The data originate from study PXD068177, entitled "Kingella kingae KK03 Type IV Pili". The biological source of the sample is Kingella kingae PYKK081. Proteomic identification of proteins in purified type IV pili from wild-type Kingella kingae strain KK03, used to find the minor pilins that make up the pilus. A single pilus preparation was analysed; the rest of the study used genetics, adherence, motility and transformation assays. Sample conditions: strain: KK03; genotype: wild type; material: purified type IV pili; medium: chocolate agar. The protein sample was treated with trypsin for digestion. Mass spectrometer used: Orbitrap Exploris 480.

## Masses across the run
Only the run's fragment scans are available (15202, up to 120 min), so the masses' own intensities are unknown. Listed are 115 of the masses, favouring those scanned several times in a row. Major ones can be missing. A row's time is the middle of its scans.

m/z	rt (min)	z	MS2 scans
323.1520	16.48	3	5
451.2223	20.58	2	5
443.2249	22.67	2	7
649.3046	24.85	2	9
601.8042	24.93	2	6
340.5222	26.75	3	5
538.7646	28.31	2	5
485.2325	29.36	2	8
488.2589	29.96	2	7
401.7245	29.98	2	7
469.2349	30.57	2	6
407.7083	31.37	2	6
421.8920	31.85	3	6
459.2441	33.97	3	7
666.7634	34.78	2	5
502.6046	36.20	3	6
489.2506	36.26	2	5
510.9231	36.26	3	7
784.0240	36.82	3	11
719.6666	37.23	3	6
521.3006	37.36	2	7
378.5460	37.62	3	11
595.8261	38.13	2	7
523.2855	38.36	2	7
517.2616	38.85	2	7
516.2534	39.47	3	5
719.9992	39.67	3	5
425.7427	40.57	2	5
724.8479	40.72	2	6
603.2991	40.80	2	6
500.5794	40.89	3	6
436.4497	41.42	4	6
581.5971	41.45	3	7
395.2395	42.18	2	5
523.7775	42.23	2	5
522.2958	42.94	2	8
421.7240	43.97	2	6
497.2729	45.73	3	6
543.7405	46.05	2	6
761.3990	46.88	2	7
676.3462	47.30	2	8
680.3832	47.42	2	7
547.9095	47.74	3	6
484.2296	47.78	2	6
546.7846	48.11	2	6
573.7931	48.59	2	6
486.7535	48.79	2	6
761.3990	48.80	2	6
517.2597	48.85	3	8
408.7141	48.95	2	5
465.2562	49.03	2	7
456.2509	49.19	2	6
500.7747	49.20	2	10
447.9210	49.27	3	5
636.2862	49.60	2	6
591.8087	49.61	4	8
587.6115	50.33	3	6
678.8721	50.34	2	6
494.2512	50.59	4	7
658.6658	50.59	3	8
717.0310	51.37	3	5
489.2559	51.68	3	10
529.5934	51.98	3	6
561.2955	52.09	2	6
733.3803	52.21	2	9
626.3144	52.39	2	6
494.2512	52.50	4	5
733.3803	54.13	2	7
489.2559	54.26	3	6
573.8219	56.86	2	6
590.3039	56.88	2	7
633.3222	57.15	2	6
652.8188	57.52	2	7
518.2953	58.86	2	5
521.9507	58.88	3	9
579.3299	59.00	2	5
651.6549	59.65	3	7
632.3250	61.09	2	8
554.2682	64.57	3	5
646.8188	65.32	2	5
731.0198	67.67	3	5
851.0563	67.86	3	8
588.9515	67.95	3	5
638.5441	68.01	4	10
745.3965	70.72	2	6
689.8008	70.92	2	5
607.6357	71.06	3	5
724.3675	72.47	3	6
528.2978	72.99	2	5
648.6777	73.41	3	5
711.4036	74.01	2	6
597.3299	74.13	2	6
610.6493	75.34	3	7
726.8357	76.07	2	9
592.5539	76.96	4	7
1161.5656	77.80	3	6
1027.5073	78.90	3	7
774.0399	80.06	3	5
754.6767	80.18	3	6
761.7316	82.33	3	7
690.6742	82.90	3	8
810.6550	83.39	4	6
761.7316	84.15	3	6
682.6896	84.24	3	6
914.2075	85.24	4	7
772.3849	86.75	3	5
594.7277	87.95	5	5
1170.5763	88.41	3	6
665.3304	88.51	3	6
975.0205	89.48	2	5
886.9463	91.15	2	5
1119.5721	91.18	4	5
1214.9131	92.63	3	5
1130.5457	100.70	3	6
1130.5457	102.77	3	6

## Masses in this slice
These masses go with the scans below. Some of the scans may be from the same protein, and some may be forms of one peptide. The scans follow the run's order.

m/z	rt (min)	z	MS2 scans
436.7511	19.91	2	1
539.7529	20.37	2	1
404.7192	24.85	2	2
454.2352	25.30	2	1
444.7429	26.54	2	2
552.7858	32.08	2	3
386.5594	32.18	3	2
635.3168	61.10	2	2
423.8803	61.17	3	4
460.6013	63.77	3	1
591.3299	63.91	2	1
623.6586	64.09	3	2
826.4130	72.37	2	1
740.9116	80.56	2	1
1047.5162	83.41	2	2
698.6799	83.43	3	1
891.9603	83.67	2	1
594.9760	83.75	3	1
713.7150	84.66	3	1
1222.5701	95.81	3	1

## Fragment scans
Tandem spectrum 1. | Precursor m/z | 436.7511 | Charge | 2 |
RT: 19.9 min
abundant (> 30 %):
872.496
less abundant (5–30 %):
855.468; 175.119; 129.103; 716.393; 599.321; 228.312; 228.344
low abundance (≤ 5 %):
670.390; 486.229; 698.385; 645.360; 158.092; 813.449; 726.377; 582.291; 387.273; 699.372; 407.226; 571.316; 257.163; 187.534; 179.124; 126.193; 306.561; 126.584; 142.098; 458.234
Interpreted peaks:
m/z 175.119: y1
m/z 387.273: y3
m/z 645.360: y5
m/z 716.393: y6
m/z 486.229: b4
m/z 599.321: b5
m/z 698.385: b6
m/z 158.092: y1-NH3
m/z 257.163: y2-NH3
m/z 699.372: y6-NH3
m/z 582.291: b5-NH3
m/z 458.234: a4
m/z 670.390: a6
m/z 872.496: p
ID: RAEEIVR
Confidence: highly likely
From: Uncharacterized protein, YkwD family (NCTC10529_02061, A0AAX2J747)

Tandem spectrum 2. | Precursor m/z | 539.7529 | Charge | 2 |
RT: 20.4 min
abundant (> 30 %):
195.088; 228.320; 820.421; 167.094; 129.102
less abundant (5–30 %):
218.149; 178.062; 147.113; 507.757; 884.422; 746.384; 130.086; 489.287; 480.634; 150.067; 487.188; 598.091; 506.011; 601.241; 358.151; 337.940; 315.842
Interpreted peaks:
m/z 147.113: y1
m/z 218.149: y2
m/z 884.422: y7
m/z 195.088: b2
m/z 358.151: b3
m/z 487.188: b4
m/z 601.241: b5
m/z 129.102: y1-H2O
m/z 130.086: y1-NH3
m/z 820.421: y7-CH4SO
m/z 167.094: a2
m/z 507.757: p-CH4SO²⁺
ID: GHYENM(+15.99)IAK
Confidence: almost certain
From: Uncharacterized protein, YkwD family (NCTC10529_02061, A0AAX2J747)

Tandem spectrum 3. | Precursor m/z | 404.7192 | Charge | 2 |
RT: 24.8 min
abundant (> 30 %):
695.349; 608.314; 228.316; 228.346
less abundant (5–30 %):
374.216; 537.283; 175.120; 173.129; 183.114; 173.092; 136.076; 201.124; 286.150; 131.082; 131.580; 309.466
Interpreted peaks:
m/z 175.120: y1
m/z 374.216: y3
m/z 537.283: y4
m/z 608.314: y5
m/z 695.349: y6
m/z 201.124: b2
m/z 286.150: y2-NH3
m/z 183.114: b2-H2O
m/z 173.129: a2
m/z 136.076: immonium Y
ID: LSAYAQR
Confidence: almost certain
From: Uncharacterized protein, YkwD family (NCTC10529_02061, A0AAX2J747)

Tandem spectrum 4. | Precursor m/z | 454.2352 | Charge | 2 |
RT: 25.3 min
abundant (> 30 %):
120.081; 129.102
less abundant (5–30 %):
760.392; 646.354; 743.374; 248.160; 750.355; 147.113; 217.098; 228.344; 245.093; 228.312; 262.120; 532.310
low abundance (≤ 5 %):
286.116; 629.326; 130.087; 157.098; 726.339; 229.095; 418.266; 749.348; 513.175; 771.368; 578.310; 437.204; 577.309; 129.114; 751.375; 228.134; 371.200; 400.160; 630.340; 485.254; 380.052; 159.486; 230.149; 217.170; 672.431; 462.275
Interpreted peaks:
m/z 147.113: y1
m/z 248.160: y2
m/z 418.266: y4
m/z 532.310: y5
m/z 646.354: y6
m/z 760.392: y7
m/z 262.120: b2
m/z 129.102: y1-H2O
m/z 130.087: y1-NH3
m/z 230.149: y2-H2O
m/z 629.326: y6-NH3
m/z 743.374: y7-NH3
m/z 245.093: b2-NH3
m/z 229.095: int NN
m/z 286.116: int NNG
m/z 400.160: int NNNG
m/z 120.081: immonium F
ID: FNNNGITK
Confidence: almost certain
From: Uncharacterized protein, YkwD family (NCTC10529_02061, A0AAX2J747)

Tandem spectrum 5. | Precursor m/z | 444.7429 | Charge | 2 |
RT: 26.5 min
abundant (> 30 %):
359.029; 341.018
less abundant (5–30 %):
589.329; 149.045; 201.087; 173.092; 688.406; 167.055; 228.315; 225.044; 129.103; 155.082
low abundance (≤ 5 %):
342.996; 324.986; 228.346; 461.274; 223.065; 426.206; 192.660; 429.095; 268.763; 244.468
Interpreted peaks:
m/z 461.274: y4
m/z 589.329: y6
m/z 688.406: y7
m/z 201.087: b2
m/z 129.103: y1-H2O
m/z 173.092: a2
ID: AEVGASNLK
Confidence: more likely than not
From: Uncharacterized protein, YkwD family (NCTC10529_02061, A0AAX2J747), if the peptide is right

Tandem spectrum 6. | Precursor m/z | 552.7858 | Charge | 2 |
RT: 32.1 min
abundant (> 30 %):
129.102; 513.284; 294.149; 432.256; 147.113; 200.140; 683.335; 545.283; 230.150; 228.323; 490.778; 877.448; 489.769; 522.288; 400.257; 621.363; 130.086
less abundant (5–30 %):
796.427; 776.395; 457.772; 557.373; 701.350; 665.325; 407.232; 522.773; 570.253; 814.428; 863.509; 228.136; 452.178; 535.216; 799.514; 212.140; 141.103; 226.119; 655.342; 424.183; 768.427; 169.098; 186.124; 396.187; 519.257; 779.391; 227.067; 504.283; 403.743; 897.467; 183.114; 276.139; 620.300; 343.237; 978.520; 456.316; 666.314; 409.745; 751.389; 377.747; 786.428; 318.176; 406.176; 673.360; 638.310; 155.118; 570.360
Interpreted peaks:
m/z 147.113: y1
m/z 318.176: y3
m/z 519.257: y5
m/z 776.395: y8
m/z 877.448: y9
m/z 228.136: b2
m/z 673.360: b7
m/z 129.102: y1-H2O
m/z 130.086: y1-NH3
m/z 186.124: y2-H2O
m/z 701.350: y7-H2O
m/z 655.342: b7-H2O
m/z 200.140: a2
ID: NLTGSLSNNGK
Confidence: almost certain
From: Uncharacterized protein, YkwD family (NCTC10529_02061, A0AAX2J747)

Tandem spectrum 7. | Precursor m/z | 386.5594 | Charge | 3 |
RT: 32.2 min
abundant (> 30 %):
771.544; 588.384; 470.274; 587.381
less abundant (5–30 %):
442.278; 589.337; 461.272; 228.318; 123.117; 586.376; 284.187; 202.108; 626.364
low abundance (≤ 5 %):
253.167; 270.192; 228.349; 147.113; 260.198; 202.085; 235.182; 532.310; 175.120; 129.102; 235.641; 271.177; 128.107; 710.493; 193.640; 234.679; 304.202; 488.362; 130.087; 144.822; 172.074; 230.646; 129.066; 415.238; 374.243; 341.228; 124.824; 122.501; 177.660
Interpreted peaks:
m/z 147.113: y1
m/z 260.198: y2
m/z 374.243: y3
m/z 461.272: y4
m/z 532.310: y5
m/z 589.337: y6
m/z 270.192: b2
m/z 341.228: b3
m/z 470.274: b4
m/z 235.641: b4²⁺
m/z 626.364: b6
m/z 129.102: y1-H2O
m/z 130.087: y1-NH3
m/z 253.167: b2-NH3
m/z 442.278: a4
ID: LRAEVGASNLK
Confidence: almost certain
From: Uncharacterized protein, YkwD family (NCTC10529_02061, A0AAX2J747)

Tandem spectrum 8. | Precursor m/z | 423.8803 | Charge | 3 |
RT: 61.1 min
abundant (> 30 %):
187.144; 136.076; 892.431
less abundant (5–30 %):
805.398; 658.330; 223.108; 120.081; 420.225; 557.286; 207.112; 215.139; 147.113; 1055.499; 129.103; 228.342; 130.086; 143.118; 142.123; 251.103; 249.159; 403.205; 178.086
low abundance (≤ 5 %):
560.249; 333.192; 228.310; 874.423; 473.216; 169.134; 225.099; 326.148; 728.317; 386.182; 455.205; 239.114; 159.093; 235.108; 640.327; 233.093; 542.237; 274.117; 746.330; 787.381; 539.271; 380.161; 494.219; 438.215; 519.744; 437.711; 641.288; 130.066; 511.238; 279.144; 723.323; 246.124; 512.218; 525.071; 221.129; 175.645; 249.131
Interpreted peaks:
m/z 147.113: y1
m/z 333.192: y2
m/z 420.225: y3
m/z 557.286: y4
m/z 279.144: y4²⁺
m/z 658.330: y5
m/z 805.398: y6
m/z 403.205: y6²⁺
m/z 892.431: y7
m/z 1055.499: y8
m/z 215.139: b2
m/z 129.103: y1-H2O
m/z 130.086: y1-NH3
m/z 539.271: y4-H2O
m/z 640.327: y5-H2O
m/z 787.381: y6-H2O
m/z 874.423: y7-H2O
m/z 437.711: y7-H2O²⁺
m/z 519.744: y8-NH3²⁺
m/z 187.144: a2
m/z 207.112: int SF-CO
m/z 223.108: int YS-CO
m/z 225.099: int HS
m/z 233.093: int YS-H2O
m/z 235.108: int SF
m/z 239.114: int TH
m/z 246.124: int SW-CO
m/z 251.103: int YS
m/z 274.117: int SW
m/z 326.148: int THS
m/z 386.182: int FTH
m/z 473.216: int SFTH
m/z 120.081: immonium F
m/z 136.076: immonium Y
m/z 159.093: immonium W
m/z 438.215: y7-H2O²⁺ M+1
ID: TLYSFTHSWK
Confidence: almost certain
From: Uncharacterized protein, YkwD family (NCTC10529_02061, A0AAX2J747)

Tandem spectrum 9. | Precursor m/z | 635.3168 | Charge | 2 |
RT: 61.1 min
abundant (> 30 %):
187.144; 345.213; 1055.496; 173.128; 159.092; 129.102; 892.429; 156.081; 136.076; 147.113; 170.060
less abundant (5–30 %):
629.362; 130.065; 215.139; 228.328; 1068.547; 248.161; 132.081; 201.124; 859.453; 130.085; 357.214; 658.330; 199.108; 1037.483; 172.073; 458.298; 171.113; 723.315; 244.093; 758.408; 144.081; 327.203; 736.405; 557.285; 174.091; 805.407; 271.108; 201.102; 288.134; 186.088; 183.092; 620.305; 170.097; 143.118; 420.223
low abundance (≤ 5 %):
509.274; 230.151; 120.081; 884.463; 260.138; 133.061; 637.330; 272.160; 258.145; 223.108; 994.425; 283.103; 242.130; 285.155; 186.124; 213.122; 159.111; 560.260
Same neutral mass as scan 8, at another charge and at about the same time. The peaks in common include that scan's b2, y1, y3, y4, y5, y6, y7 and y8.
Interpreted peaks:
m/z 147.113: y1
m/z 420.223: y3
m/z 557.285: y4
m/z 658.330: y5
m/z 805.407: y6
m/z 892.429: y7
m/z 1055.496: y8
m/z 215.139: b2
m/z 129.102: y1-H2O
m/z 130.085: y1-NH3
m/z 1037.483: y8-H2O
m/z 187.144: a2
m/z 120.081: immonium F
m/z 136.076: immonium Y
m/z 159.092: immonium W
ID: TLYSFTHSWK
Confidence: almost certain
From: Uncharacterized protein, YkwD family (NCTC10529_02061, A0AAX2J747)

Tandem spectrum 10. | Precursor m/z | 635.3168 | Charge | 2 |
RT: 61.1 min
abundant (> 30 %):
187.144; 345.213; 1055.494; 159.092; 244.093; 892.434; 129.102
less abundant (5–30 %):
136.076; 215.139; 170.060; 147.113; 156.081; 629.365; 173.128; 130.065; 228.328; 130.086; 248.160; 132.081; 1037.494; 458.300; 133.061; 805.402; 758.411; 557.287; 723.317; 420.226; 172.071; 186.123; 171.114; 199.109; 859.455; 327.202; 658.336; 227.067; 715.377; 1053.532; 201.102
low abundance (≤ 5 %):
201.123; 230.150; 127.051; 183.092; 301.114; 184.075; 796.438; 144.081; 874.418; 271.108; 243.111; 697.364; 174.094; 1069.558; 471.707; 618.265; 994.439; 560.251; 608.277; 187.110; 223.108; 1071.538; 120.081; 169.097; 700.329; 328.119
Same precursor as scan 9 and at about the same time. Recurring here: that scan's b2, y1, y3, y4, y5, y6, y7 and y8.
Interpreted peaks:
m/z 147.113: y1
m/z 420.226: y3
m/z 557.287: y4
m/z 658.336: y5
m/z 805.402: y6
m/z 892.434: y7
m/z 1055.494: y8
m/z 215.139: b2
m/z 129.102: y1-H2O
m/z 130.086: y1-NH3
m/z 874.418: y7-H2O
m/z 1037.494: y8-H2O
m/z 187.144: a2
m/z 120.081: immonium F
m/z 136.076: immonium Y
m/z 159.092: immonium W
ID: TLYSFTHSWK
Confidence: almost certain
From: Uncharacterized protein, YkwD family (NCTC10529_02061, A0AAX2J747)

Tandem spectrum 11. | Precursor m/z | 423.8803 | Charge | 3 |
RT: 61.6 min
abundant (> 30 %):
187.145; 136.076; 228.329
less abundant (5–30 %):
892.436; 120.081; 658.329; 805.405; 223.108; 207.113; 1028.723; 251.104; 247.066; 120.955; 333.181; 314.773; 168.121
The same precursor as scan 8. The peaks in common include scan 8's y5, y6 and y7.
Interpreted peaks:
m/z 658.329: y5
m/z 805.405: y6
m/z 892.436: y7
m/z 187.145: a2
m/z 223.108: int YS-CO
m/z 251.104: int YS
m/z 120.081: immonium F
m/z 136.076: immonium Y
ID: TLYSFTHSWK
Confidence: highly likely
From: Uncharacterized protein, YkwD family (NCTC10529_02061, A0AAX2J747)

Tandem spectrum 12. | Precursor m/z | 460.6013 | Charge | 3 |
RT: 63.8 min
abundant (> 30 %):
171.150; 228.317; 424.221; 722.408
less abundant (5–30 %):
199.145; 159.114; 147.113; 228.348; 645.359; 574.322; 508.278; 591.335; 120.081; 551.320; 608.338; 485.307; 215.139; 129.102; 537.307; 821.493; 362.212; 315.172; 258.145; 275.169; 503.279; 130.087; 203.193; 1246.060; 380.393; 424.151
Interpreted peaks:
m/z 147.113: y1
m/z 275.169: y2
m/z 503.279: y4
m/z 574.322: y5
m/z 645.359: y6
m/z 591.335: y12²⁺
m/z 199.145: b2
m/z 551.320: b6
m/z 129.102: y1-H2O
m/z 130.087: y1-NH3
m/z 258.145: y2-NH3
m/z 171.150: a2
m/z 424.221: int PPTGA
m/z 537.307: int PPTGAL
ID: VVPPTGALAAEVQK
Confidence: almost certain
From: Uncharacterized protein, YkwD family (NCTC10529_02061, A0AAX2J747)

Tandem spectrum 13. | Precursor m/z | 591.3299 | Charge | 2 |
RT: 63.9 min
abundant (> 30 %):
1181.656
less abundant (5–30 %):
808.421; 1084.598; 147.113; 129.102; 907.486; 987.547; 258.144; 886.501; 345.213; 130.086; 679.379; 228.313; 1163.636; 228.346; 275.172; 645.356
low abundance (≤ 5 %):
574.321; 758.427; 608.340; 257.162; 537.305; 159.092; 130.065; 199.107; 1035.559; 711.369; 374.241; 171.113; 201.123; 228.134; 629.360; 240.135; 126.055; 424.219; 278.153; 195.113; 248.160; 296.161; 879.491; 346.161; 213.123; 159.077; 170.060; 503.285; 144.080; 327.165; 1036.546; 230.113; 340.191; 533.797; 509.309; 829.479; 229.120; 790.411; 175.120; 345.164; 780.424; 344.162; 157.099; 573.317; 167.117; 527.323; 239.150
Compared with scan 12, the neutral mass is about 198.14 Da lighter. Recurring here: scan 12's y1, y2, y4, y5 and y6.
Interpreted peaks:
m/z 147.113: y1
m/z 275.172: y2
m/z 374.241: y3
m/z 503.285: y4
m/z 574.321: y5
m/z 645.356: y6
m/z 829.479: y8
m/z 886.501: y9
m/z 987.547: y10
m/z 1084.598: y11
m/z 195.113: b2
m/z 296.161: b3
m/z 424.219: b5
m/z 537.305: b6
m/z 608.340: b7
m/z 679.379: b8
m/z 808.421: b9
m/z 907.486: b10
m/z 1035.559: b11
m/z 129.102: y1-H2O
m/z 130.086: y1-NH3
m/z 257.162: y2-H2O
m/z 258.144: y2-NH3
m/z 533.797: y11-H2O²⁺
m/z 278.153: b3-H2O
m/z 790.411: b9-H2O
m/z 167.117: a2
m/z 509.309: a6
m/z 780.424: a9
m/z 879.491: a10
m/z 1181.656: p
m/z 159.077: int TG
m/z 171.113: int PT-CO
m/z 199.107: int PT
m/z 201.123: int EV-CO
m/z 228.134: int VQ
m/z 229.120: int EV
m/z 230.113: int TGA
m/z 327.165: int PTGA
ID: PPTGALAAEVQK
Confidence: almost certain
From: Uncharacterized protein, YkwD family (NCTC10529_02061, A0AAX2J747)

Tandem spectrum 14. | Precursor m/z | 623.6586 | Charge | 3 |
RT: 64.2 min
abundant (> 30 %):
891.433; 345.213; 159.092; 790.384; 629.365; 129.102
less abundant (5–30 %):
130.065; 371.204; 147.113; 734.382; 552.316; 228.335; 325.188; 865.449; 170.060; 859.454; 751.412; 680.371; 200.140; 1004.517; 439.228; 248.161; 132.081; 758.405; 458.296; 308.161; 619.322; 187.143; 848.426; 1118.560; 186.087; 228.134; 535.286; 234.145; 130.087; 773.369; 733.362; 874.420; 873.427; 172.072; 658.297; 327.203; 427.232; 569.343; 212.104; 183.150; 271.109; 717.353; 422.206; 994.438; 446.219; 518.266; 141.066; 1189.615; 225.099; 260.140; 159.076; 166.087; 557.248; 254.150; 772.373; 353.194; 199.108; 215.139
Interpreted peaks:
m/z 147.113: y1
m/z 234.145: y2
m/z 371.204: y3
m/z 518.266: y4
m/z 619.322: y5
m/z 733.362: y6
m/z 790.384: y7
m/z 891.433: y8
m/z 446.219: y8²⁺
m/z 1004.517: y9
m/z 1118.560: y10
m/z 212.104: b2
m/z 325.188: b3
m/z 439.228: b4
m/z 552.316: b5
m/z 680.371: b6
m/z 751.412: b7
m/z 865.449: b8
m/z 129.102: y1-H2O
m/z 130.087: y1-NH3
m/z 353.194: y3-H2O
m/z 772.373: y7-H2O
m/z 873.427: y8-H2O
m/z 308.161: b3-NH3
m/z 422.206: b4-NH3
m/z 535.286: b5-NH3
m/z 734.382: b7-NH3
m/z 848.426: b8-NH3
m/z 141.066: int TG-H2O
m/z 159.076: int TG
m/z 172.072: int GN
m/z 186.087: int AN
m/z 187.143: int IT-CO
m/z 200.140: int IN-CO
m/z 215.139: int IT
m/z 225.099: int HS
m/z 228.134: int IN
m/z 427.232: int NLQA
ID: NPINLQANITGNTFHSK
Confidence: almost certain
From: Uncharacterized protein, YkwD family (NCTC10529_02061, A0AAX2J747)

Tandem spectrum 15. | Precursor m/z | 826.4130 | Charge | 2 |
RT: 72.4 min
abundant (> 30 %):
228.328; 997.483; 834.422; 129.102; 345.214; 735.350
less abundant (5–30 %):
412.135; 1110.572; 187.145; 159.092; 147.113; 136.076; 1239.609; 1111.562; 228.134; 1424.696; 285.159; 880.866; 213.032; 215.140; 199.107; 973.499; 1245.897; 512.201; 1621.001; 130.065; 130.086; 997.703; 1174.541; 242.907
Interpreted peaks:
m/z 735.350: y7
m/z 834.422: y8
m/z 997.483: y9
m/z 1110.572: y10
m/z 1239.609: y11
m/z 1424.696: y13
m/z 228.134: b2
m/z 285.159: b3
m/z 136.076: immonium Y
ID: LNGQEIYVGFANGNR
Confidence: almost certain
From: Uncharacterized protein, YkwD family (NCTC10529_02061, A0AAX2J747)

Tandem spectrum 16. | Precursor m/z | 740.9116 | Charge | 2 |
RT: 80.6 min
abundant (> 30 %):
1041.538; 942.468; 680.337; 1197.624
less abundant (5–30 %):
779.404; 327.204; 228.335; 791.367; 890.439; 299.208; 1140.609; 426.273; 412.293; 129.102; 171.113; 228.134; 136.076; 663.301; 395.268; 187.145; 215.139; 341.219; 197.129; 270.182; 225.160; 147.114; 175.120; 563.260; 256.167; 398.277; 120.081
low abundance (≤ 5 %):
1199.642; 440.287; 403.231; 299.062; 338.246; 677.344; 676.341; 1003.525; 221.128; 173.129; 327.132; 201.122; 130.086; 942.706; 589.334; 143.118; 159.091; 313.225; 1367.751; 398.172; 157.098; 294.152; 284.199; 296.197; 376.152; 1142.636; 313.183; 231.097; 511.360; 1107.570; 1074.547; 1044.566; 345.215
Interpreted peaks:
m/z 175.120: y1
m/z 680.337: y6
m/z 779.404: y7
m/z 942.468: y8
m/z 1041.538: y9
m/z 1140.609: y10
m/z 1197.624: y11
m/z 1367.751: y13
m/z 171.113: b2
m/z 284.199: b3
m/z 341.219: b4
m/z 440.287: b5
m/z 663.301: y6-NH3
m/z 143.118: a2
m/z 313.225: a4
m/z 412.293: a5
m/z 129.102: int GV-CO
m/z 157.098: int GV
m/z 197.129: int VP
m/z 228.134: int GIG
m/z 256.167: int GVV
m/z 270.182: int IGV
m/z 327.204: int GIGV
m/z 136.076: immonium Y
ID: IGIGVVYVPGSTYR
Confidence: almost certain
From: Uncharacterized protein, YkwD family (NCTC10529_02061, A0AAX2J747)

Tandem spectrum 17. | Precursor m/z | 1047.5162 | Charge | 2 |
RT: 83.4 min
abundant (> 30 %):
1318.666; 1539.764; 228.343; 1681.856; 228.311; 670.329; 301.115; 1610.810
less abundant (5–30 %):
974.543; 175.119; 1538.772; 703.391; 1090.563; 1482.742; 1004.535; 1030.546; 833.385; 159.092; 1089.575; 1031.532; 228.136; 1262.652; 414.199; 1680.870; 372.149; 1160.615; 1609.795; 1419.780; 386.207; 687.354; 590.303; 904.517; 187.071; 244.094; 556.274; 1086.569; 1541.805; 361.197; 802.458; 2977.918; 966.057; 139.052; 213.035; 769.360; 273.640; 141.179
Interpreted peaks:
m/z 175.119: y1
m/z 361.197: y2
m/z 590.303: y4
m/z 703.391: y5
m/z 802.458: y6
m/z 974.543: y8
m/z 1089.575: y9
m/z 1160.615: y10
m/z 1318.666: y12
m/z 1538.772: y14
m/z 1609.795: y15
m/z 187.071: b2
m/z 301.115: b3
m/z 414.199: b4
m/z 556.274: b6
m/z 833.385: b9
m/z 386.207: a4
m/z 159.092: immonium W
ID: GENIAAGYGTADATVLTQWR
Confidence: almost certain
From: Uncharacterized protein, YkwD family (NCTC10529_02061, A0AAX2J747)

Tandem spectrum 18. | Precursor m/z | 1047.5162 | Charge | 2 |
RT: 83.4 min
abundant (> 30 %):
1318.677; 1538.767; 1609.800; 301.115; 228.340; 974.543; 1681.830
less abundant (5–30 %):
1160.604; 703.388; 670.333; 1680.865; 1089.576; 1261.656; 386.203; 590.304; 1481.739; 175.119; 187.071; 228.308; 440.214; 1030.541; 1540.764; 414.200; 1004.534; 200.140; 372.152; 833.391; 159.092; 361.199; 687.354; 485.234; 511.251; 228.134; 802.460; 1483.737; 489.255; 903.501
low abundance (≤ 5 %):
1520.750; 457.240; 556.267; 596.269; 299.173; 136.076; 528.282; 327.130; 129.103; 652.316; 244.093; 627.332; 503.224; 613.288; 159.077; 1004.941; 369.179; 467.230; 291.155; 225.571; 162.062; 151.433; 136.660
The same precursor as scan 17 and at about the same time. The peaks in common include that scan's y5, y6, y8, y9, y10, y12, y14 and y15.
Interpreted peaks:
m/z 175.119: y1
m/z 361.199: y2
m/z 489.255: y3
m/z 590.304: y4
m/z 703.388: y5
m/z 802.460: y6
m/z 903.501: y7
m/z 974.543: y8
m/z 1089.576: y9
m/z 1160.604: y10
m/z 1261.656: y11
m/z 1318.677: y12
m/z 1481.739: y13
m/z 1538.767: y14
m/z 1609.800: y15
m/z 187.071: b2
m/z 301.115: b3
m/z 414.200: b4
m/z 485.234: b5
m/z 556.267: b6
m/z 613.288: b7
m/z 833.391: b9
m/z 1520.750: y14-H2O
m/z 467.230: b5-H2O
m/z 596.269: b7-NH3
m/z 159.077: a2
m/z 386.203: a4
m/z 457.240: a5
m/z 528.282: a6
m/z 200.140: int NI-CO
m/z 228.134: int NI
m/z 244.093: int EN
m/z 299.173: int NIA
m/z 136.076: immonium Y
m/z 159.092: immonium W
ID: GENIAAGYGTADATVLTQWR
Confidence: almost certain
From: Uncharacterized protein, YkwD family (NCTC10529_02061, A0AAX2J747)

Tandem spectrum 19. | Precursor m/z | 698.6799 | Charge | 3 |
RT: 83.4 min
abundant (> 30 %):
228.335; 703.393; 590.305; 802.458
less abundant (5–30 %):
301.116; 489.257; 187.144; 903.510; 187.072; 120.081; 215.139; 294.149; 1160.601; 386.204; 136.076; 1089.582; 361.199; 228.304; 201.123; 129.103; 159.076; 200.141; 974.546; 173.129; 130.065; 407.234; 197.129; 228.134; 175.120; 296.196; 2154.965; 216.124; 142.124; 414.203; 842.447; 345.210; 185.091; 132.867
The same neutral mass as scan 17, in a different charge state and at about the same time. The peaks in common include that scan's y1, y2, y4, y5, y6, y8, y9 and y10.
Interpreted peaks:
m/z 175.120: y1
m/z 361.199: y2
m/z 489.257: y3
m/z 590.305: y4
m/z 703.393: y5
m/z 802.458: y6
m/z 903.510: y7
m/z 974.546: y8
m/z 1089.582: y9
m/z 1160.601: y10
m/z 187.072: b2
m/z 301.116: b3
m/z 414.203: b4
m/z 159.076: a2
m/z 386.204: a4
m/z 173.129: int TV-CO
m/z 187.144: int LT-CO
m/z 197.129: int LT-H2O
m/z 200.141: int NI-CO
m/z 201.123: int TV
m/z 215.139: int LT
m/z 228.134: int NI
m/z 136.076: immonium Y
ID: GENIAAGYGTADATVLTQWR
Confidence: almost certain
From: Uncharacterized protein, YkwD family (NCTC10529_02061, A0AAX2J747)

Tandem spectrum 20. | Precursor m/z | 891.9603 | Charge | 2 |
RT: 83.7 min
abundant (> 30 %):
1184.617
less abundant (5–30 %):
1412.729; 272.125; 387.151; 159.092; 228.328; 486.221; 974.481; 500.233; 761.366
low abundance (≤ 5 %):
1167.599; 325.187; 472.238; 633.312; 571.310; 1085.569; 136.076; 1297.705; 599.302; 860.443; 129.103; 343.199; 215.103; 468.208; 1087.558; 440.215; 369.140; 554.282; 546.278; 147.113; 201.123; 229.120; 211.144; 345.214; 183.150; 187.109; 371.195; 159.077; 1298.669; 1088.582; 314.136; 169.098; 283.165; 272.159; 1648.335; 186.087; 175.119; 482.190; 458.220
Interpreted peaks:
m/z 175.119: y1
m/z 546.278: y4
m/z 633.312: y5
m/z 761.366: y6
m/z 860.443: y7
m/z 974.481: y8
m/z 1087.558: y9
m/z 1184.617: y10
m/z 1297.705: y11
m/z 1412.729: y12
m/z 215.103: b2
m/z 272.125: b3
m/z 371.195: b4
m/z 486.221: b5
m/z 599.302: b6
m/z 1167.599: y10-NH3
m/z 468.208: b5-H2O
m/z 187.109: a2
m/z 343.199: a4
m/z 571.310: a6
m/z 183.150: int IP-CO
m/z 186.087: int GQ
m/z 201.123: int DI-CO
m/z 211.144: int IP
m/z 229.120: int DI
m/z 325.187: int PLN
m/z 387.151: int DGVD
m/z 159.092: immonium W
ID: VDGVDIPLNVQSGQWR
Confidence: almost certain
From: Uncharacterized protein, YkwD family (NCTC10529_02061, A0AAX2J747)

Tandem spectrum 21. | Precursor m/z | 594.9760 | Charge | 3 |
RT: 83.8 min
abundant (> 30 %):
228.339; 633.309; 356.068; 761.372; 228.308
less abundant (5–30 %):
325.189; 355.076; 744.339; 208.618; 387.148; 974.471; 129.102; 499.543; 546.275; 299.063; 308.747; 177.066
Same neutral mass as scan 20, in a different charge state and at about the same time. Recurring here: scan 20's y4, y5, y6 and y8.
Interpreted peaks:
m/z 546.275: y4
m/z 633.309: y5
m/z 761.372: y6
m/z 974.471: y8
m/z 744.339: y6-NH3
m/z 325.189: int PLN
m/z 387.148: int DGVD
ID: VDGVDIPLNVQSGQWR
Confidence: highly likely
From: Uncharacterized protein, YkwD family (NCTC10529_02061, A0AAX2J747)

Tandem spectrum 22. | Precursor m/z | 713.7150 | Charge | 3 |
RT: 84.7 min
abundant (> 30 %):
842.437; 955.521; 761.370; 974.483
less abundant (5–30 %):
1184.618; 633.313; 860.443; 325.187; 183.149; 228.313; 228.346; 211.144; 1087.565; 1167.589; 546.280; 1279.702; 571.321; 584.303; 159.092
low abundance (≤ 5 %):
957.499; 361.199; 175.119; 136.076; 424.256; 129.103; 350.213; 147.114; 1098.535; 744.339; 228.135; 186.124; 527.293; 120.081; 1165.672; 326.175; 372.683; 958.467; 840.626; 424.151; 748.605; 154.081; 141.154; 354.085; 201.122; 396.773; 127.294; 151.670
Compared with scan 21, the neutral mass is about 356.22 Da heavier. The peaks in common include scan 21's y4, y5, y6 and y8.
Interpreted peaks:
m/z 175.119: y1
m/z 361.199: y2
m/z 546.280: y4
m/z 633.313: y5
m/z 761.370: y6
m/z 860.443: y7
m/z 974.483: y8
m/z 1087.565: y9
m/z 1184.618: y10
m/z 201.122: b2
m/z 571.321: b5
m/z 842.437: b8
m/z 955.521: b9
m/z 1279.702: b12
m/z 744.339: y6-NH3
m/z 1167.589: y10-NH3
m/z 584.303: y10-NH3²⁺
m/z 183.149: int IP-CO
m/z 211.144: int IP
m/z 228.135: int LN
m/z 325.187: int PLN
m/z 424.256: int PLNV
m/z 159.092: immonium W
ID: SLRVDGVDIPLNVQSGQWR
Confidence: almost certain
From: Uncharacterized protein, YkwD family (NCTC10529_02061, A0AAX2J747)

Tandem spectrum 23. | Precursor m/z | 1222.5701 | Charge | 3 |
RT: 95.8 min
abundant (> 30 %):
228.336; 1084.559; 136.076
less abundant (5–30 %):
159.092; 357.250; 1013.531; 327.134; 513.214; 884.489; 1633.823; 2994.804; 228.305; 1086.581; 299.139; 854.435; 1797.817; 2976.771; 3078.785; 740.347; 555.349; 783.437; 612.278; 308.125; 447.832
Interpreted peaks:
m/z 357.250: y3
m/z 555.349: y5
m/z 783.437: y7
m/z 884.489: y8
m/z 1013.531: y9
m/z 1084.559: y10
m/z 1633.823: y15
m/z 327.134: b2
m/z 513.214: b3
m/z 612.278: b4
m/z 740.347: b5
m/z 299.139: a2
m/z 136.076: immonium Y
m/z 159.092: immonium W
ID: YYWVQIFGSDATTSSYYFDSSIAETNNPTPLK
Confidence: highly likely
From: Uncharacterized protein, YkwD family (NCTC10529_02061, A0AAX2J747)

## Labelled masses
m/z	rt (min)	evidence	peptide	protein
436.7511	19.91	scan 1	RAEEIVR	Uncharacterized protein, YkwD family (A0AAX2J747)
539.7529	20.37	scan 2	GHYENM(+15.99)IAK	Uncharacterized protein, YkwD family (A0AAX2J747)
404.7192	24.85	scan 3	LSAYAQR	Uncharacterized protein, YkwD family (A0AAX2J747)
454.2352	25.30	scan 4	FNNNGITK	Uncharacterized protein, YkwD family (A0AAX2J747)
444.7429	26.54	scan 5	AEVGASNLK (uncertain)	Uncharacterized protein, YkwD family (A0AAX2J747), if the peptide is right
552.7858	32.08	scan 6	NLTGSLSNNGK	Uncharacterized protein, YkwD family (A0AAX2J747)
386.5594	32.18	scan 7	LRAEVGASNLK	Uncharacterized protein, YkwD family (A0AAX2J747)
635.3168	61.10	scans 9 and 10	TLYSFTHSWK	Uncharacterized protein, YkwD family (A0AAX2J747)
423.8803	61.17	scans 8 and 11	TLYSFTHSWK	Uncharacterized protein, YkwD family (A0AAX2J747)
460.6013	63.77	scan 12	VVPPTGALAAEVQK	Uncharacterized protein, YkwD family (A0AAX2J747)
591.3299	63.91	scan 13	PPTGALAAEVQK	Uncharacterized protein, YkwD family (A0AAX2J747)
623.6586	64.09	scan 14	NPINLQANITGNTFHSK	Uncharacterized protein, YkwD family (A0AAX2J747)
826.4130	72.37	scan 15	LNGQEIYVGFANGNR	Uncharacterized protein, YkwD family (A0AAX2J747)
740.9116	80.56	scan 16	IGIGVVYVPGSTYR	Uncharacterized protein, YkwD family (A0AAX2J747)
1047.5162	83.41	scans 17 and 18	GENIAAGYGTADATVLTQWR	Uncharacterized protein, YkwD family (A0AAX2J747)
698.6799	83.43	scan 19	GENIAAGYGTADATVLTQWR	Uncharacterized protein, YkwD family (A0AAX2J747)
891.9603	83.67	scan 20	VDGVDIPLNVQSGQWR	Uncharacterized protein, YkwD family (A0AAX2J747)
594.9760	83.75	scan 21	VDGVDIPLNVQSGQWR	Uncharacterized protein, YkwD family (A0AAX2J747)
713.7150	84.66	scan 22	SLRVDGVDIPLNVQSGQWR	Uncharacterized protein, YkwD family (A0AAX2J747)
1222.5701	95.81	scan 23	YYWVQIFGSDATTSSYYFDSSIAETNNPTPLK	Uncharacterized protein, YkwD family (A0AAX2J747)

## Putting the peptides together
- Scans 1, 2, 3, 4, 6, 7, 8, 9, 10, 11, 12, 13, 14, 15, 16, 17, 18, 19, 20, 21, 22 and 23: 16 peptides of Uncharacterized protein, YkwD family (NCTC10529_02061, A0AAX2J747). These scans cover residues 59-66, 73-96, 104-114, 119-132, 139-173, 177-185, 190-254 and 332-359 of its 399 residues. Scan 5 may belong here too.